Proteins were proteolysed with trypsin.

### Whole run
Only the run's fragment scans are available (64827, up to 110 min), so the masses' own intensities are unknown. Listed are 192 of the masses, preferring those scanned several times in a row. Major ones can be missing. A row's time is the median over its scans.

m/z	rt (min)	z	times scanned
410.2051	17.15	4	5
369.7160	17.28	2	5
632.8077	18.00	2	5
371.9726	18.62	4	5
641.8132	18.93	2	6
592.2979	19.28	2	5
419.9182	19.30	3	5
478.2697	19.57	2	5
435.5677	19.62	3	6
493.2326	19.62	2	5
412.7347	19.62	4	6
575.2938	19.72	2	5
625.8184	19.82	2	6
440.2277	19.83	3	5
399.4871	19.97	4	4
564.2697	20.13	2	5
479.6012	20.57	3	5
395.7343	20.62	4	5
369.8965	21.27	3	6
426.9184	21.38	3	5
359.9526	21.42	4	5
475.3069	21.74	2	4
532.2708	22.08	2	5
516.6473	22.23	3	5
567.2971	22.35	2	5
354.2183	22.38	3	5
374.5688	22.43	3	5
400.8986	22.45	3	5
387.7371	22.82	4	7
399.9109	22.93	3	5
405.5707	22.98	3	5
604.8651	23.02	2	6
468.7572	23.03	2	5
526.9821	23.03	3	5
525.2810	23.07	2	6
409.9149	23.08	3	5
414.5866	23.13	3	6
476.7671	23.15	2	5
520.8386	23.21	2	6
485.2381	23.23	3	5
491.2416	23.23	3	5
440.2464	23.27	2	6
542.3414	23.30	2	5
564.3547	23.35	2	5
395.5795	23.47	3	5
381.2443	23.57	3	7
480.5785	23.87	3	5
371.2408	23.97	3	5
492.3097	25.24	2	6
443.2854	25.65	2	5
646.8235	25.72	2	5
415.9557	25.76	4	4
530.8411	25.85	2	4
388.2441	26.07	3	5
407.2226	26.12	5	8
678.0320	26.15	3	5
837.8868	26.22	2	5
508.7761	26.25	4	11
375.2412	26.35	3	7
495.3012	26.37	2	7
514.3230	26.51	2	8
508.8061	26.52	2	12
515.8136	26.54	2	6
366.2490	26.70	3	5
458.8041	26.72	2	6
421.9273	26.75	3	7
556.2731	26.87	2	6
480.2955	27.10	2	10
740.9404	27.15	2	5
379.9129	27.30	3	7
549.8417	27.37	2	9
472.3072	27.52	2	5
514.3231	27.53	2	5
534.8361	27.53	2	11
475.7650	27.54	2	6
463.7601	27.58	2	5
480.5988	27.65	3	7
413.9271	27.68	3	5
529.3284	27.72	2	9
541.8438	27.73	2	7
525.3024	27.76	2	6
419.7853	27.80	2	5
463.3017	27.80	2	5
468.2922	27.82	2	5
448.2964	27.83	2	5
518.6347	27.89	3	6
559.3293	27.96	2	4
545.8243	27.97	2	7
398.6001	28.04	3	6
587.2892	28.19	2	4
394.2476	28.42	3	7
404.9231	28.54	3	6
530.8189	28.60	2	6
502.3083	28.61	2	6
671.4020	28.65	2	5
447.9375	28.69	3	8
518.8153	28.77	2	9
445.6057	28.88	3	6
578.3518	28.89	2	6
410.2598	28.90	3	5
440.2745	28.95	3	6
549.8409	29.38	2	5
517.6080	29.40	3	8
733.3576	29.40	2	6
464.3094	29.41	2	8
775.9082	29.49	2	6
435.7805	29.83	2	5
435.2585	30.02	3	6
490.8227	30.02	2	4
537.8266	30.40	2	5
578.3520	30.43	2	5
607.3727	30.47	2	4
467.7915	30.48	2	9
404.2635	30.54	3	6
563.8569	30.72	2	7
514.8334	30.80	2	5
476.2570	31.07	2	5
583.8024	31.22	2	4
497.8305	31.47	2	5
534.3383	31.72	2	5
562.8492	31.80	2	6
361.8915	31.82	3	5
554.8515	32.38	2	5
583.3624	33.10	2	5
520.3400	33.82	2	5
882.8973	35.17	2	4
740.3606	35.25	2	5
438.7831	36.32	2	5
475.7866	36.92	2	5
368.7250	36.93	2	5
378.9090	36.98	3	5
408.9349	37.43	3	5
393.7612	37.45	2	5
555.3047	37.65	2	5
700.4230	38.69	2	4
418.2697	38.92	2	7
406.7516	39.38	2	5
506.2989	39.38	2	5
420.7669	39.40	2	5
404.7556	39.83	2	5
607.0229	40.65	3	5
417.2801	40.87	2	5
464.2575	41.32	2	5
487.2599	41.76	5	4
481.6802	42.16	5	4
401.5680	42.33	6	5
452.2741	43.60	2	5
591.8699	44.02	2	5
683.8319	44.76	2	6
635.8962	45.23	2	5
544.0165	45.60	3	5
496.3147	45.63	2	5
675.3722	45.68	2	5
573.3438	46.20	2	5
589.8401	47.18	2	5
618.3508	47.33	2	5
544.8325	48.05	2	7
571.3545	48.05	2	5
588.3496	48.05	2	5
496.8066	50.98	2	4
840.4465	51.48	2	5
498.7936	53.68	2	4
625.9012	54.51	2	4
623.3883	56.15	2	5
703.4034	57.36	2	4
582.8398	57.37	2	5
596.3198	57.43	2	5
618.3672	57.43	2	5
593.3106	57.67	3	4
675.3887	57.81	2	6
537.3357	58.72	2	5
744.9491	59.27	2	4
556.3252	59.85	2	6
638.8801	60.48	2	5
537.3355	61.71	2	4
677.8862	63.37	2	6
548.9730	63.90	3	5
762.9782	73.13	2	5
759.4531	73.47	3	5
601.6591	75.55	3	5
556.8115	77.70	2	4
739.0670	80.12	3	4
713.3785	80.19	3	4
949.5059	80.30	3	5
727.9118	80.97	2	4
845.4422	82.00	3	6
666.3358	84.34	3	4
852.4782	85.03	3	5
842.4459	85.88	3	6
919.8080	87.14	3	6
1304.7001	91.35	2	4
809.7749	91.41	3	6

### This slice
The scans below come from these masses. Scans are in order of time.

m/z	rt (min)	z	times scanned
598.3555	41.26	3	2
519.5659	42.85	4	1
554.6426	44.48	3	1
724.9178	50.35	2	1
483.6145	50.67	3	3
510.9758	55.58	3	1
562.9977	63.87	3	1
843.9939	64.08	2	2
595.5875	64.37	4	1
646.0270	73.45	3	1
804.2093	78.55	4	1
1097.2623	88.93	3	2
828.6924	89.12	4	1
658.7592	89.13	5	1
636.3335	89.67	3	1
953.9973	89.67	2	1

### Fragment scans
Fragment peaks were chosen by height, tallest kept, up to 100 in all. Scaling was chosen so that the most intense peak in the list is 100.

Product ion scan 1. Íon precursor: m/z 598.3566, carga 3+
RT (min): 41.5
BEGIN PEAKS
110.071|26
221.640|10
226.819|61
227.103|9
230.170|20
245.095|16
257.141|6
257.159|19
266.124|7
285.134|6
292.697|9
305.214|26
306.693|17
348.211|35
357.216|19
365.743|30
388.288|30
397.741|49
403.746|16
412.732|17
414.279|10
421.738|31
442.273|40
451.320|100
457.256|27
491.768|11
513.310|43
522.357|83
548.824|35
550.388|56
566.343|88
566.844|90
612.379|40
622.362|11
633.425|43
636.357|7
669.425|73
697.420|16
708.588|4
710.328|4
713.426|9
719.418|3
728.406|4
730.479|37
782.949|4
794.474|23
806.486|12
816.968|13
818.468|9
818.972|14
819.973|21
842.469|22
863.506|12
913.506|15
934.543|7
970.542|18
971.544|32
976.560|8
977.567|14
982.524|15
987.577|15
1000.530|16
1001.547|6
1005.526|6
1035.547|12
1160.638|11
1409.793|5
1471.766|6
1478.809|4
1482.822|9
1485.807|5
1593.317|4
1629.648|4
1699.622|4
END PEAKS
What each peak is: y_1 at 451.320; y_2 at 522.357; y_3 at 669.425; b_3 at 633.425; b_4 at 730.479; b_4^2 at 365.743; Imm-H at 110.071; tag ion at 305.214; y_4^2 at 403.746; b_7 at 987.577; y_4 at 806.486; y_5 at 863.506; y_8 at 1160.638; b_9^2 at 636.357; y_6 at 934.543; internal AGH at 266.124
Best hit: VTK(tmtpro)PEAGHFAK(tmtpro)
Probability: 0.99

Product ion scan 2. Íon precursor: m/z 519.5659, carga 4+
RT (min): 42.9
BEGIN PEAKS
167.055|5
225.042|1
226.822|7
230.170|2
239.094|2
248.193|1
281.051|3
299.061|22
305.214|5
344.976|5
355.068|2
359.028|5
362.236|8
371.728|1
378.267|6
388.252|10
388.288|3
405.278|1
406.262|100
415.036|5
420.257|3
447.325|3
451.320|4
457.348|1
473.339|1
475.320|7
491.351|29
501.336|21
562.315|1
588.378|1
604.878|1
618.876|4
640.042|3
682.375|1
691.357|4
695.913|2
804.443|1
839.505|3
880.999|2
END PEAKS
What each peak is: tag ion at 305.214; b_6^2 at 618.876; y_1 at 451.320; b_4 at 691.357; y_5^2 at 420.257; y_5 at 839.505; b_8^2 at 695.913; b_3 at 562.315; y_4^2 at 371.728; a_2 at 405.278; y_2 at 588.378; b_5 at 804.443
Best hit: (tmtpro)-AGEEIK(tmtpro)PGPHK(tmtpro)
Probability: 0.65
Alternative assignments: (tmtpro)-AGEELK(tmtpro)PGPHK(tmtpro) - 0.25
These differ only by I and L, which have the same mass.

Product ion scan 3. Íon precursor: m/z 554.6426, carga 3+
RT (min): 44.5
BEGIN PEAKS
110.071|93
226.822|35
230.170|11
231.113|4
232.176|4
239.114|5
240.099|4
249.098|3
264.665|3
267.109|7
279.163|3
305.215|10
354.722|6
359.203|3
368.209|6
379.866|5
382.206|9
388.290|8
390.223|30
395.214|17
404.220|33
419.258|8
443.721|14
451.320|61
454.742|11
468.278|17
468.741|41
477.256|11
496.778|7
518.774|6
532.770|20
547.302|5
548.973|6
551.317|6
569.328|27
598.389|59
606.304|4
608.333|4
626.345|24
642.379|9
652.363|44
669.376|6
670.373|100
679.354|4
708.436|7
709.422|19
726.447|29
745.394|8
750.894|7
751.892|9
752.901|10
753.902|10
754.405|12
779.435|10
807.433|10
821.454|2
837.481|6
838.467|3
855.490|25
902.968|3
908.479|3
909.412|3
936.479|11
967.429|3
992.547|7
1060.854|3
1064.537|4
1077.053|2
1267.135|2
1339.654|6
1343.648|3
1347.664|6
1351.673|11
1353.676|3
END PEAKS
What each peak is: b_3 at 670.373; Imm-H at 110.071; y_1 at 451.320; y_2 at 598.389; b_3-H2O at 652.363; b_5^2 at 468.741; b_4^2 at 404.220; y_3 at 726.447; b_2 at 569.328; y_4 at 855.490; b_6^2 at 532.770; y_3-NH3 at 709.422; b_1 at 468.278; b_4-H2O^2 at 395.214; b_5 at 936.479; a_4 at 779.435; b_4 at 807.433; tag ion at 305.215; a_3 at 642.379; y_3-H2O at 708.436; internal HE at 267.109; y_5 at 992.547; y_5^2 at 496.778; precursor-NH3^3 at 548.973; b_2-H2O at 551.317; y_4-H2O at 837.481; internal TH at 239.114; y_6^2 at 547.302; b_6 at 1064.537; b_7^2 at 606.304; y_4-NH3 at 838.467; internal HE-H2O at 249.098; a_5 at 908.479
Best hit: (tmtpro)-YTTHEQFK(tmtpro)
Probability: 0.99

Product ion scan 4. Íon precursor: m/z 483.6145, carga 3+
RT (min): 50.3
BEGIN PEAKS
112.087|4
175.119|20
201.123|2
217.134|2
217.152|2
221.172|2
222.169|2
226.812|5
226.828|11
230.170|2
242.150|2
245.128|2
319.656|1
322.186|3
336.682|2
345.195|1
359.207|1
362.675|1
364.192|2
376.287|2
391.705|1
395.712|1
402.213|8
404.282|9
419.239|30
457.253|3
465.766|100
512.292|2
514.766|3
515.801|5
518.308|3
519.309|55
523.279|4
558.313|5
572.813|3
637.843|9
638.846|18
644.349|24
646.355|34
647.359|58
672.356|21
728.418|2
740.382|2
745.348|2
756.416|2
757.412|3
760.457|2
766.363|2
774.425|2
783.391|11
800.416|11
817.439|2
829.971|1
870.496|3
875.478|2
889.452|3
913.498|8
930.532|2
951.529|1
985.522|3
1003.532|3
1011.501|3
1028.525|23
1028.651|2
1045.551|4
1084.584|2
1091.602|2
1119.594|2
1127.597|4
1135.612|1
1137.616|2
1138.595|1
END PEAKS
What each peak is: y_7^2 at 465.766; b_2 at 519.309; y_3 at 419.239; y_8-NH3 at 1028.525; y_5-NH3 at 672.356; y_1 at 175.119; y_6-NH3 at 800.416; b_1 at 404.282; y_3-NH3 at 402.213; y_7-NH3 at 913.498; y_4-NH3 at 558.313; b_6^2 at 515.801; y_8 at 1045.551; Imm-R-NH3 at 112.087; y_8^2 at 523.279; y_8-NH3^2 at 514.766; y_7-NH3^2 at 457.253; y_2 at 322.186; b_4 at 760.457; y_7 at 930.532; internal LQNR at 512.292; internal PF-CO at 217.134; y_6 at 817.439; internal LQ at 242.150; a_1 at 376.287; internal PF at 245.128; y_5-NH3^2 at 336.682; y_5^2 at 345.195
Best hit: (tmtpro)-VDLQNRPFR
Probability: 0.99

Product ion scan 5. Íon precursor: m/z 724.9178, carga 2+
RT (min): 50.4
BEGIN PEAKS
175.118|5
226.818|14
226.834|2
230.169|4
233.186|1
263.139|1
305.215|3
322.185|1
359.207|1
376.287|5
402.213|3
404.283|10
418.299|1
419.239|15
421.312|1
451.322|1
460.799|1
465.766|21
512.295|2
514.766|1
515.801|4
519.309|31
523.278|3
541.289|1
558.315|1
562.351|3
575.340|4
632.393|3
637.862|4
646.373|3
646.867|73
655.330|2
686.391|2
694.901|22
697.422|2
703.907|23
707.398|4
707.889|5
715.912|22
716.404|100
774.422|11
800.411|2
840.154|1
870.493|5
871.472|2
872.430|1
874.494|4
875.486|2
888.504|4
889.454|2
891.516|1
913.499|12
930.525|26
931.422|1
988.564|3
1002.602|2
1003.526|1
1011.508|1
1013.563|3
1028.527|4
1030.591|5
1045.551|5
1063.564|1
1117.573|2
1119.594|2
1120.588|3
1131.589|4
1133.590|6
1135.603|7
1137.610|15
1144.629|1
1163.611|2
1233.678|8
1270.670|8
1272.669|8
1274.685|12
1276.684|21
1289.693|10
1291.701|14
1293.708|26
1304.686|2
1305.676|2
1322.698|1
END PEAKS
The same neutral mass as scan 4, at another charge and at about the same time. The peaks in common include scan 4's b_6^2, y_1, y_2, y_3, y_7, y_7^2, y_8 and y_8^2.
What each peak is: precursor-NH3^2 at 716.404; b_2 at 519.309; y_7 at 930.525; precursor-H2O^2 at 715.912; y_7^2 at 465.766; y_3 at 419.239; y_7-NH3 at 913.499; b_1 at 404.283; y_1 at 175.118; b_6 at 1030.591; a_1 at 376.287; y_8 at 1045.551; b_8^2 at 637.862; b_6^2 at 515.801; y_4 at 575.340; b_5 at 874.494; y_8-NH3 at 1028.527; y_8^2 at 523.278; b_3 at 632.393; y_3-NH3 at 402.213; tag ion at 305.215; b_6-NH3 at 1013.563; a_6 at 1002.602; internal LQNR at 512.295; y_6-NH3 at 800.411; y_2 at 322.185; y_8-NH3^2 at 514.766; y_4-NH3 at 558.315
Best hit: (tmtpro)-VDLQNRPFR
Probability: 0.99

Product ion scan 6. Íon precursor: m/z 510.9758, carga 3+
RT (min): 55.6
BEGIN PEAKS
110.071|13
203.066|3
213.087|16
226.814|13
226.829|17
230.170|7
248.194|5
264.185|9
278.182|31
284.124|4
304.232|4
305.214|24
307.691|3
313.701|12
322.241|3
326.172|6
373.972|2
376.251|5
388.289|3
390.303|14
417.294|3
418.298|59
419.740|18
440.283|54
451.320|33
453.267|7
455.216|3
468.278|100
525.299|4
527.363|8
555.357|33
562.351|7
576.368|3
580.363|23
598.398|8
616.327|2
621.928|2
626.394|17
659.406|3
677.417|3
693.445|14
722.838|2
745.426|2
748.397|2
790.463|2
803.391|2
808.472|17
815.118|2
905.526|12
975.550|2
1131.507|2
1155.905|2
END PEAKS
What each peak is: b_1 at 418.298; b_2 at 555.357; y_1 at 451.320; b_2^2 at 278.182; tag ion at 305.214; y_2 at 580.363; b_5^2 at 419.740; b_3 at 626.394; y_4 at 808.472; internal PD at 213.087; y_3 at 693.445; a_1 at 390.303; Imm-H at 110.071; y_5 at 905.526; b_3^2 at 313.701; a_2 at 527.363; a_3 at 598.398; y_5^2 at 453.267; y_2-H2O at 562.351; internal PDL at 326.172; internal APD at 284.124; internal PDLE at 455.216; y_4-H2O at 790.463
Best hit: (tmtpro)-IHAPDLEK(tmtpro)
Probability: 0.99

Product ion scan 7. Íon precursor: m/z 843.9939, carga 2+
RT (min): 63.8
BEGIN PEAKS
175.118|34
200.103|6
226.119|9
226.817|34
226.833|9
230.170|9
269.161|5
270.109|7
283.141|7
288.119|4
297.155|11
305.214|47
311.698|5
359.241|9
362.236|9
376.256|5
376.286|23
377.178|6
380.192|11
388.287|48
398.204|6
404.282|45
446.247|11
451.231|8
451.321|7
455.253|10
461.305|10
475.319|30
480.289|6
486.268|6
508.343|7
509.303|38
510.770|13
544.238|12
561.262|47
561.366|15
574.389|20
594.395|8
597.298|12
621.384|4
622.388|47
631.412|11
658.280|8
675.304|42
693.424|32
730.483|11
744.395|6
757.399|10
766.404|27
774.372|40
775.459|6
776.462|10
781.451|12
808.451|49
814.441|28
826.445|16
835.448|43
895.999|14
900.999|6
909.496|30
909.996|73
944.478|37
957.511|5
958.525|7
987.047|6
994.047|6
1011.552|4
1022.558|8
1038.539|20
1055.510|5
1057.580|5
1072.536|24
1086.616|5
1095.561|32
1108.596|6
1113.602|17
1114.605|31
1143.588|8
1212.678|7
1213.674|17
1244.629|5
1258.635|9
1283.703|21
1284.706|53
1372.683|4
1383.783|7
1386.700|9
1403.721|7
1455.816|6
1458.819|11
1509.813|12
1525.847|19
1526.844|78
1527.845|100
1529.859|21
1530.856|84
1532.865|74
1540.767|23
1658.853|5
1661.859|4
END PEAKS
What each peak is: tag ion at 305.214; b_1 at 404.282; y_1 at 175.118; b_2 at 475.319; a_1 at 376.286; y_12 at 1283.703; b_3 at 574.389; y_10 at 1113.602; y_7-NH3 at 826.445; b_4 at 631.412; b_5 at 730.483; y_3 at 359.241; y_11 at 1212.678; y_8 at 957.511; b_8 at 1086.616
Best hit: (tmtpro)-VAVGVNNQLELAR
Probability: 0.90

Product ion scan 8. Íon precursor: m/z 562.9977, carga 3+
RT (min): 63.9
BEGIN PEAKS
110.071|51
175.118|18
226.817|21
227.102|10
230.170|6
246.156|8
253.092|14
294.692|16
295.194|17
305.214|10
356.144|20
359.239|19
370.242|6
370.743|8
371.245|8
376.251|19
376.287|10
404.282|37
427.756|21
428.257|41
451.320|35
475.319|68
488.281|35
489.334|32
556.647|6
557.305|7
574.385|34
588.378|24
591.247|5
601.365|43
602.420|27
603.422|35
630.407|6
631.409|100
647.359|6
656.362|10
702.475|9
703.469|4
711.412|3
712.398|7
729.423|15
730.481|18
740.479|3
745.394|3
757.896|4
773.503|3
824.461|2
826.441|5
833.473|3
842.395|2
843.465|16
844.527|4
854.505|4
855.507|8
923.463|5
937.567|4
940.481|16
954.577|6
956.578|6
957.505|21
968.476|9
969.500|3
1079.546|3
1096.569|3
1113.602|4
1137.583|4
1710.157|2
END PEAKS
The same neutral mass as scan 7, at another charge and at about the same time. The peaks in common include scan 7's b_2, b_3, b_4, b_5, y_1, y_3, y_8 and y_10.
What each peak is: b_4 at 631.409; b_2 at 475.319; y_5 at 601.365; b_1 at 404.282; y_4 at 488.281; b_3 at 574.385; y_8 at 957.505; y_3 at 359.239; b_5 at 730.481; y_1 at 175.118; y_7 at 843.465; y_8-NH3 at 940.481; y_6 at 729.423; tag ion at 305.214; a_1 at 376.287; y_2 at 246.156; y_6-NH3 at 712.398; y_10^2 at 557.305; y_7-NH3 at 826.441; b_6 at 844.527; y_10 at 1113.602; y_6-H2O at 711.412; y_10-NH3 at 1096.569
Best hit: (tmtpro)-VAVGVNNQLELAR
Probability: 0.99

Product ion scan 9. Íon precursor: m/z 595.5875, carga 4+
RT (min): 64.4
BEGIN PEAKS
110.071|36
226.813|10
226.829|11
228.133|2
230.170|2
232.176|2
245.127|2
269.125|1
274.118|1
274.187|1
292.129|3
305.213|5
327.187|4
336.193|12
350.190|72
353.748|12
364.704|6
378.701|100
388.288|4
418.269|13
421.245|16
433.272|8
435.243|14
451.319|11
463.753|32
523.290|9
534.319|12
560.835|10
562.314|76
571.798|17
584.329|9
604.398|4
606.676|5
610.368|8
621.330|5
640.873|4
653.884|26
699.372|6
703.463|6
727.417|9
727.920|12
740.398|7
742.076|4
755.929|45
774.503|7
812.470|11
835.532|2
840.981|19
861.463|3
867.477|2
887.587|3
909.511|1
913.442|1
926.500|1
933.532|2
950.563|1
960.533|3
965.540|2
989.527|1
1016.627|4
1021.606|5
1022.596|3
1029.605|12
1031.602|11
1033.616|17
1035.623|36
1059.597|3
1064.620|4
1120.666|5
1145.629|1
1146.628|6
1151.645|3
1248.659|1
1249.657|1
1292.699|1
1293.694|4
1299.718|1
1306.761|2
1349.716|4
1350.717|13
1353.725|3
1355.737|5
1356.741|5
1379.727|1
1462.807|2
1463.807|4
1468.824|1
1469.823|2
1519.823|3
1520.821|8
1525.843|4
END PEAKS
What each peak is: b_5^2 at 378.701; b_3 at 562.314; b_4^2 at 350.190; y_11^2 at 755.929; Imm-H at 110.071; b_7^2 at 463.753; y_9^2 at 653.884; y_13^2 at 840.981; b_9-H2O^2 at 571.798; b_6^2 at 435.243; y_4^2 at 418.269; y_3^2 at 353.748; a_3 at 534.319; y_10^2 iso1 at 727.920; y_12^2 at 812.470; y_1 at 451.319; y_7^2 at 560.835; y_10^2 at 727.417; y_8^2 at 610.368; b_2 at 433.272; b_4 at 699.372; tag ion at 305.213; y_14^3 at 606.676; b_10-H2O^2 at 621.330; y_7 at 1120.666; internal GFS at 292.129; y_4 at 835.532; y_9 at 1306.761; y_5-NH3 at 933.532; internal GLG at 228.133; internal GFS-H2O at 274.118; b_7 at 926.500; y_14^2 at 909.511; y_5 at 950.563
Best hit: (tmtpro)-AGEHGLGFSVVADEVRK(tmtpro)
Probability: 0.99
Apparently also in the isolation window: (tmtpro)-SIVVAIER (2+, m/z 595.87): b_3 at 604.398; b_4 at 703.463; b_5 at 774.503; b_6 at 887.587; b_7 at 1016.627

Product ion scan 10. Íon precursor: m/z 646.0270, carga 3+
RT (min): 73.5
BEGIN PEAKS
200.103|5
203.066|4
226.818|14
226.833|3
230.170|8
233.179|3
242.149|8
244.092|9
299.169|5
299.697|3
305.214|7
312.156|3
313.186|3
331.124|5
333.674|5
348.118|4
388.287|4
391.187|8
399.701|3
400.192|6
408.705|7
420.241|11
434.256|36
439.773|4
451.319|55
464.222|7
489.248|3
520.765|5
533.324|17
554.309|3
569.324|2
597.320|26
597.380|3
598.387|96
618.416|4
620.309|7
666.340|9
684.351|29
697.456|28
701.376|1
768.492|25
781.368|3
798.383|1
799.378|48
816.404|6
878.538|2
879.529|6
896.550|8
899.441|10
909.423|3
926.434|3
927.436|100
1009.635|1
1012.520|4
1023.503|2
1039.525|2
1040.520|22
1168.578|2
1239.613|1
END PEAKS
What each peak is: b_5 at 927.436; y_2 at 598.387; y_1 at 451.319; b_4 at 799.378; b_1 at 434.256; b_3 at 684.351; y_3 at 697.456; b_2 at 597.320; y_4 at 768.492; b_6 at 1040.520; a_5 at 899.441; b_3-H2O at 666.340; internal DQ at 244.092; internal QI at 242.149; y_5 at 896.550; tag ion at 305.214; y_5-NH3 at 879.529; internal SDQ at 331.124; internal QA at 200.103; internal QAV at 299.169; a_6 at 1012.520; internal SD at 203.066; b_5-H2O at 909.423; b_4-H2O at 781.368; internal IQA at 313.186; y_2^2 at 299.697; a_2 at 569.324; b_7 at 1168.578; b_8 at 1239.613; y_6 at 1009.635
Best hit: (tmtpro)-EYSDQIQAVFK(tmtpro)
Probability: 0.99

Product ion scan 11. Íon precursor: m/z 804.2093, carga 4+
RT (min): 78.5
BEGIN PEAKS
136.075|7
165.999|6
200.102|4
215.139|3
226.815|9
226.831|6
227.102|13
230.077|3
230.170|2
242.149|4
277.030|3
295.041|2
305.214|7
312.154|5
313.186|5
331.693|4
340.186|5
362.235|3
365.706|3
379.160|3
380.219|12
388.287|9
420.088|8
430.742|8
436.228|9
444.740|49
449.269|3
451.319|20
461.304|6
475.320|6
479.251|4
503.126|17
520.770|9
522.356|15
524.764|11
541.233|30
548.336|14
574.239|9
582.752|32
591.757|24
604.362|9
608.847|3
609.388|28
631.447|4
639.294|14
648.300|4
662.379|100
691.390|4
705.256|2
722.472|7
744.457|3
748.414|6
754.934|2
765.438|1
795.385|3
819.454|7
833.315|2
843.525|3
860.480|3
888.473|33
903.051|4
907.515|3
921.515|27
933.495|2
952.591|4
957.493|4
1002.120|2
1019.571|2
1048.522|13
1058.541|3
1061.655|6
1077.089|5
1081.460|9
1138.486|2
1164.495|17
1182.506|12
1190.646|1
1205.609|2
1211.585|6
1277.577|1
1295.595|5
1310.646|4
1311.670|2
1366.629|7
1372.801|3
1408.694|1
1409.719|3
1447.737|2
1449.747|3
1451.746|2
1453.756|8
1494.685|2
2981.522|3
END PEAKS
What each peak is: y_3 at 609.388; b_12^2 at 921.515; y_1 at 451.319; y_2 at 522.356; b_8 at 1048.522; b_3 at 604.362; Imm-Y at 136.075; b_6 at 819.454; y_4 at 722.472; tag ion at 305.214; b_2 at 475.320; b_9 at 1211.585; y_7 at 1061.655; b_5 at 748.414; internal PVD at 312.154; b_15^2 at 1077.089; internal PEL at 340.186; internal VVK(tmtpro) at 631.447; y_12^2 at 952.591; b_4 at 691.390; b_10 at 1310.646; y_11^2 at 903.051; internal K(tmtpro)PVD at 744.457; y_10 at 1372.801; b_1 at 362.235; b_11 at 1409.719; b_7 at 933.495; b_14^2 at 1019.571; y_13^2 at 1002.120
Best hit: (tmtpro)-GIESGANDYVVK(tmtpro)PVDPELLSAK(tmtpro)
Probability: 0.99

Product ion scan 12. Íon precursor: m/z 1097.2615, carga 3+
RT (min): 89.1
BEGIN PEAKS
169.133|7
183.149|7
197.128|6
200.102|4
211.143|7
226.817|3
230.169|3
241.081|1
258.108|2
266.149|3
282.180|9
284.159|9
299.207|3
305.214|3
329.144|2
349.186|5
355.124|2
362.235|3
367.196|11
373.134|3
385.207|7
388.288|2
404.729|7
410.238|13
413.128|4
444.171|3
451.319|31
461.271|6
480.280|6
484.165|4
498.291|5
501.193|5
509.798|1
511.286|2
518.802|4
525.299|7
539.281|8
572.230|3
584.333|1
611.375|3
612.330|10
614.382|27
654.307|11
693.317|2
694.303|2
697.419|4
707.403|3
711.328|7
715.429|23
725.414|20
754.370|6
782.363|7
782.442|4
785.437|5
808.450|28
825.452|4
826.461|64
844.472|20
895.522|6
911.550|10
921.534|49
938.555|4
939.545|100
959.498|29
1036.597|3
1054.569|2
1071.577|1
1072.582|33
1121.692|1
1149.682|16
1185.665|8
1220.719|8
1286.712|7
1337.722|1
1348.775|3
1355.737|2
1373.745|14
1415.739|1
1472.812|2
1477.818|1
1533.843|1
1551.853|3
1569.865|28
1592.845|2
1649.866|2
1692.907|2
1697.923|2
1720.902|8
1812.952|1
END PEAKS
What each peak is: b_6 at 939.545; b_5 at 826.461; b_6-H2O at 921.534; y_6 at 1072.582; y_1 at 451.319; y_5 at 959.498; y_11 at 1569.865; b_5-H2O at 808.450; y_2 at 614.382; y_3 at 715.429; y_4 at 844.472; b_4 at 725.414; b_8 at 1149.682; y_9 at 1373.745; internal PIAQ at 410.238; internal PIAQED at 654.307; a_6 at 911.550; b_3 at 612.330; internal PVS at 284.159; internal PIA at 282.180; y_7 at 1185.665; internal PIAQE at 539.281; b_9 at 1220.719; b_14 at 1720.902; internal IP-CO at 183.149; internal PV-CO at 169.133; internal IP at 211.143; b_2 at 525.299; internal PVST at 385.207; y_8 at 1286.712; internal PV at 197.128; y_11^2 at 785.437; internal PVSTI at 498.291; internal AQ at 200.102; y_3-H2O at 697.419; b_7 at 1036.597; internal PVSTIL at 611.375; y_11-H2O at 1551.853; internal AQED at 444.171; internal PVS-H2O at 266.149; internal QED at 373.134; b_4-H2O at 707.403; b_10 at 1348.775; tag ion at 305.214; b_1 at 362.235; internal AQE at 329.144; internal QE at 258.108; internal QED-H2O at 355.124; y_6-H2O at 1054.569; a_14 at 1692.907; b_13 at 1649.866; y_13 at 1697.923; y_9-H2O at 1355.737; b_12 at 1592.845; y_10 at 1472.812; y_14 at 1812.952; a_8 at 1121.692; b_11 at 1477.818; a_3 at 584.333
Best hit: (tmtpro)-GYSLTIPIAQEDGAPVSTILDETYK(tmtpro)
Probability: 0.99

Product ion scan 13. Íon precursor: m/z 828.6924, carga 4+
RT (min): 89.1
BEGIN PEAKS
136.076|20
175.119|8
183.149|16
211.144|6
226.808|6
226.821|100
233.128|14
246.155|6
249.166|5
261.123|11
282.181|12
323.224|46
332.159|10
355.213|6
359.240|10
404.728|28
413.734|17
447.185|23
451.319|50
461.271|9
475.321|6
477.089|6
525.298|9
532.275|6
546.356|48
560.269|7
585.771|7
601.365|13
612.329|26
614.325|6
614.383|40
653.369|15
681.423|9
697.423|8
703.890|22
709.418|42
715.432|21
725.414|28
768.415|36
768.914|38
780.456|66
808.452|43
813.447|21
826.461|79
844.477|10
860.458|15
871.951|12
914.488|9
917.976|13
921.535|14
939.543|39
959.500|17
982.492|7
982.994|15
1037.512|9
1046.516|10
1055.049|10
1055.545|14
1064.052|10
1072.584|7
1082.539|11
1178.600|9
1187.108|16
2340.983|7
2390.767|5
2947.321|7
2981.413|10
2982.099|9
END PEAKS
Relative to scan 12, the neutral mass is about 21.98 Da heavier. The peaks in common include that scan's b_5, b_6, y_1, y_2, y_3, y_4, y_5 and y_6.
What each peak is: b_5 at 826.461; y_1 at 451.319; b_5-H2O at 808.452; y_2 at 614.383; b_6 at 939.543; b_4 at 725.414; b_3 at 612.329; y_3 at 715.432; Imm-Y at 136.076; y_5 at 959.500; y_4-H2O^2 at 413.734; y_19^2 at 1187.108; y_15^2 iso1 at 982.994; b_6-H2O at 921.535; y_14^2 at 917.976; internal PIA at 282.181; y_4 at 844.477; y_16^2 at 1046.516; y_19-NH3^2 at 1178.600; b_2 at 525.298; y_16-H2O^2 at 1037.512; y_3-H2O at 697.423; y_6 at 1072.584; y_15^2 at 982.492
Best hit: (tmtpro)-GYSLTIPIAQEDGAPVSTILDETYK(tmtpro) + a sodium ion in place of a proton (+21.982 Da) (site open)
Probability: 0.90

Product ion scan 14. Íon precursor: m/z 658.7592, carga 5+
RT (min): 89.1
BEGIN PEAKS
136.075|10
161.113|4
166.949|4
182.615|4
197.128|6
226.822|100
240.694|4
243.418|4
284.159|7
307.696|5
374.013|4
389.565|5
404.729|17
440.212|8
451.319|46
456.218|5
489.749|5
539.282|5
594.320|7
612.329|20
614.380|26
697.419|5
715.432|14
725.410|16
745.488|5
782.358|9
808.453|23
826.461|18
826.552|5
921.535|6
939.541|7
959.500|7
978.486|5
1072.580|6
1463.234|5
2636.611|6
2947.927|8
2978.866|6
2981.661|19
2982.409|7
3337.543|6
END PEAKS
Same neutral mass as scan 12, in a different charge state and at about the same time. Shared peaks include scan 12's b_4, b_5, b_6, y_1, y_2, y_3, y_5 and y_6.
What each peak is: y_1 at 451.319; y_2 at 614.380; b_5-H2O at 808.453; b_3 at 612.329; b_5 at 826.461; b_4 at 725.410; y_3 at 715.432; Imm-Y at 136.075; y_5 at 959.500; b_6 at 939.541; internal PVS at 284.159; b_3-H2O at 594.320; y_6 at 1072.580; internal PV at 197.128; b_6-H2O at 921.535; y_3-H2O at 697.419; y_2^2 at 307.696; internal PIAQE at 539.282
Best hit: (tmtpro)-GYSLTIPIAQEDGAPVSTILDETYK(tmtpro)
Probability: 0.90

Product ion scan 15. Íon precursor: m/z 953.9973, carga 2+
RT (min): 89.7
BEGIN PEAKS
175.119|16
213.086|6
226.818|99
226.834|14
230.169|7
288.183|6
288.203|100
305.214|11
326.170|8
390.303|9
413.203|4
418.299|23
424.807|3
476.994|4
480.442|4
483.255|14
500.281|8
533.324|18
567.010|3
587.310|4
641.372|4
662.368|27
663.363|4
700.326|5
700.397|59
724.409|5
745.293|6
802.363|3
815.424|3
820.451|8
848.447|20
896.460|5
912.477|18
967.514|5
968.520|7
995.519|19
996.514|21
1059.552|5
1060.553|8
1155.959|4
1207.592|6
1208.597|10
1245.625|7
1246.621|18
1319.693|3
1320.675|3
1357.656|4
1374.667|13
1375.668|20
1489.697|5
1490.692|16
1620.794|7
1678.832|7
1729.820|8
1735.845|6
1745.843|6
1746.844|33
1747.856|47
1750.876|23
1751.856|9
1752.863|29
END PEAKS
What each peak is: y_2 at 288.203; y_6 at 700.397; b_3 at 662.368; b_1 at 418.299; b_5 iso1 at 996.514; b_4 at 848.447; y_11 iso1 at 1375.668; b_5 at 995.519; y_8 at 912.477; b_2 at 533.324; y_1 at 175.119; y_4-NH3 at 483.255; y_11 at 1374.667; tag ion at 305.214; a_1 at 390.303; y_4 at 500.281; a_4 at 820.451; internal PDL at 326.170; y_10 at 1245.625; b_7 at 1207.592; internal PD at 213.086; y_12 at 1489.697; a_5 at 967.514; y_9 at 1059.552; y_5 at 587.310; internal PDLS at 413.203; b_8 at 1320.675; y_7 at 815.424
Best hit: (tmtpro)-IDEWFPDLSPDLR
Probability: 0.99

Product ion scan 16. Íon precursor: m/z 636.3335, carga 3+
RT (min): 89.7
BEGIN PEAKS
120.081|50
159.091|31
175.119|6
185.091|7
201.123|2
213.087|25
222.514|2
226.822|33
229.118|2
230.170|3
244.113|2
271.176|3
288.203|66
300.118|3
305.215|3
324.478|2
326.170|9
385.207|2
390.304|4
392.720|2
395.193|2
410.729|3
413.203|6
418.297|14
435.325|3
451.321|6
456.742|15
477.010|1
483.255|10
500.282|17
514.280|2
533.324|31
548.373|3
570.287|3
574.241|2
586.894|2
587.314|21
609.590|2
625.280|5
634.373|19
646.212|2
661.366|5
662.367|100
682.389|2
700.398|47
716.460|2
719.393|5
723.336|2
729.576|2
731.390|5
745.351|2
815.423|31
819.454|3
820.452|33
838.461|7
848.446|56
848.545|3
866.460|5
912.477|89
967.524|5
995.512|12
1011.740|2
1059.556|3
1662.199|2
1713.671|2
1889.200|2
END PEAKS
The same neutral mass as scan 15, in a different charge state and at about the same time. Recurring here: that scan's b_5, y_1, y_2, y_4, y_5, y_6, y_7 and y_8.
What each peak is: b_3 at 662.367; y_8 at 912.477; y_2 at 288.203; b_4 at 848.446; Imm-F at 120.081; y_6 at 700.398; a_4 at 820.452; y_7 at 815.423; b_2 at 533.324; Imm-W at 159.091; internal PD at 213.087; y_5 at 587.314; a_3 at 634.373; y_4 at 500.282; y_8^2 at 456.742; b_1 at 418.297; b_5 at 995.512; y_4-NH3 at 483.255; internal PDL at 326.170; internal SP at 185.091; internal PDLS at 413.203; y_1 at 175.119; a_5 at 967.524; internal PDLSPD at 625.280; a_1 at 390.304; y_2-NH3 at 271.176; internal SPD at 300.118; tag ion at 305.215; y_5-NH3 at 570.287; internal DL at 229.118; internal LS at 201.123; y_12^2 at 745.351; y_6-H2O at 682.389
Best hit: (tmtpro)-IDEWFPDLSPDLR
Probability: 0.99

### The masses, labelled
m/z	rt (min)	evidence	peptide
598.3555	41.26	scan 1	VTK(tmtpro)PEAGHFAK(tmtpro)
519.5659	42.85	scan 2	(tmtpro)-AGEEIK(tmtpro)PGPHK(tmtpro) (I or L uncertain)
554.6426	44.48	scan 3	(tmtpro)-YTTHEQFK(tmtpro)
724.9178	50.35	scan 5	(tmtpro)-VDLQNRPFR
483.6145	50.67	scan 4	(tmtpro)-VDLQNRPFR
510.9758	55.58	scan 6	(tmtpro)-IHAPDLEK(tmtpro)
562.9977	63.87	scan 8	(tmtpro)-VAVGVNNQLELAR
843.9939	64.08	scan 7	(tmtpro)-VAVGVNNQLELAR
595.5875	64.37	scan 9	(tmtpro)-AGEHGLGFSVVADEVRK(tmtpro)
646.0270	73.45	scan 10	(tmtpro)-EYSDQIQAVFK(tmtpro)
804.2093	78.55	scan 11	(tmtpro)-GIESGANDYVVK(tmtpro)PVDPELLSAK(tmtpro)
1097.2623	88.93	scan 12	(tmtpro)-GYSLTIPIAQEDGAPVSTILDETYK(tmtpro)
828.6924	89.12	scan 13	(tmtpro)-GYSLTIPIAQEDGAPVSTILDETYK(tmtpro) and a sodium ion in place of a proton (+21.982 Da), position not fixed by the fragments
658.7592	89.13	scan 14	(tmtpro)-GYSLTIPIAQEDGAPVSTILDETYK(tmtpro)
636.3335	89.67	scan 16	(tmtpro)-IDEWFPDLSPDLR
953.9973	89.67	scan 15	(tmtpro)-IDEWFPDLSPDLR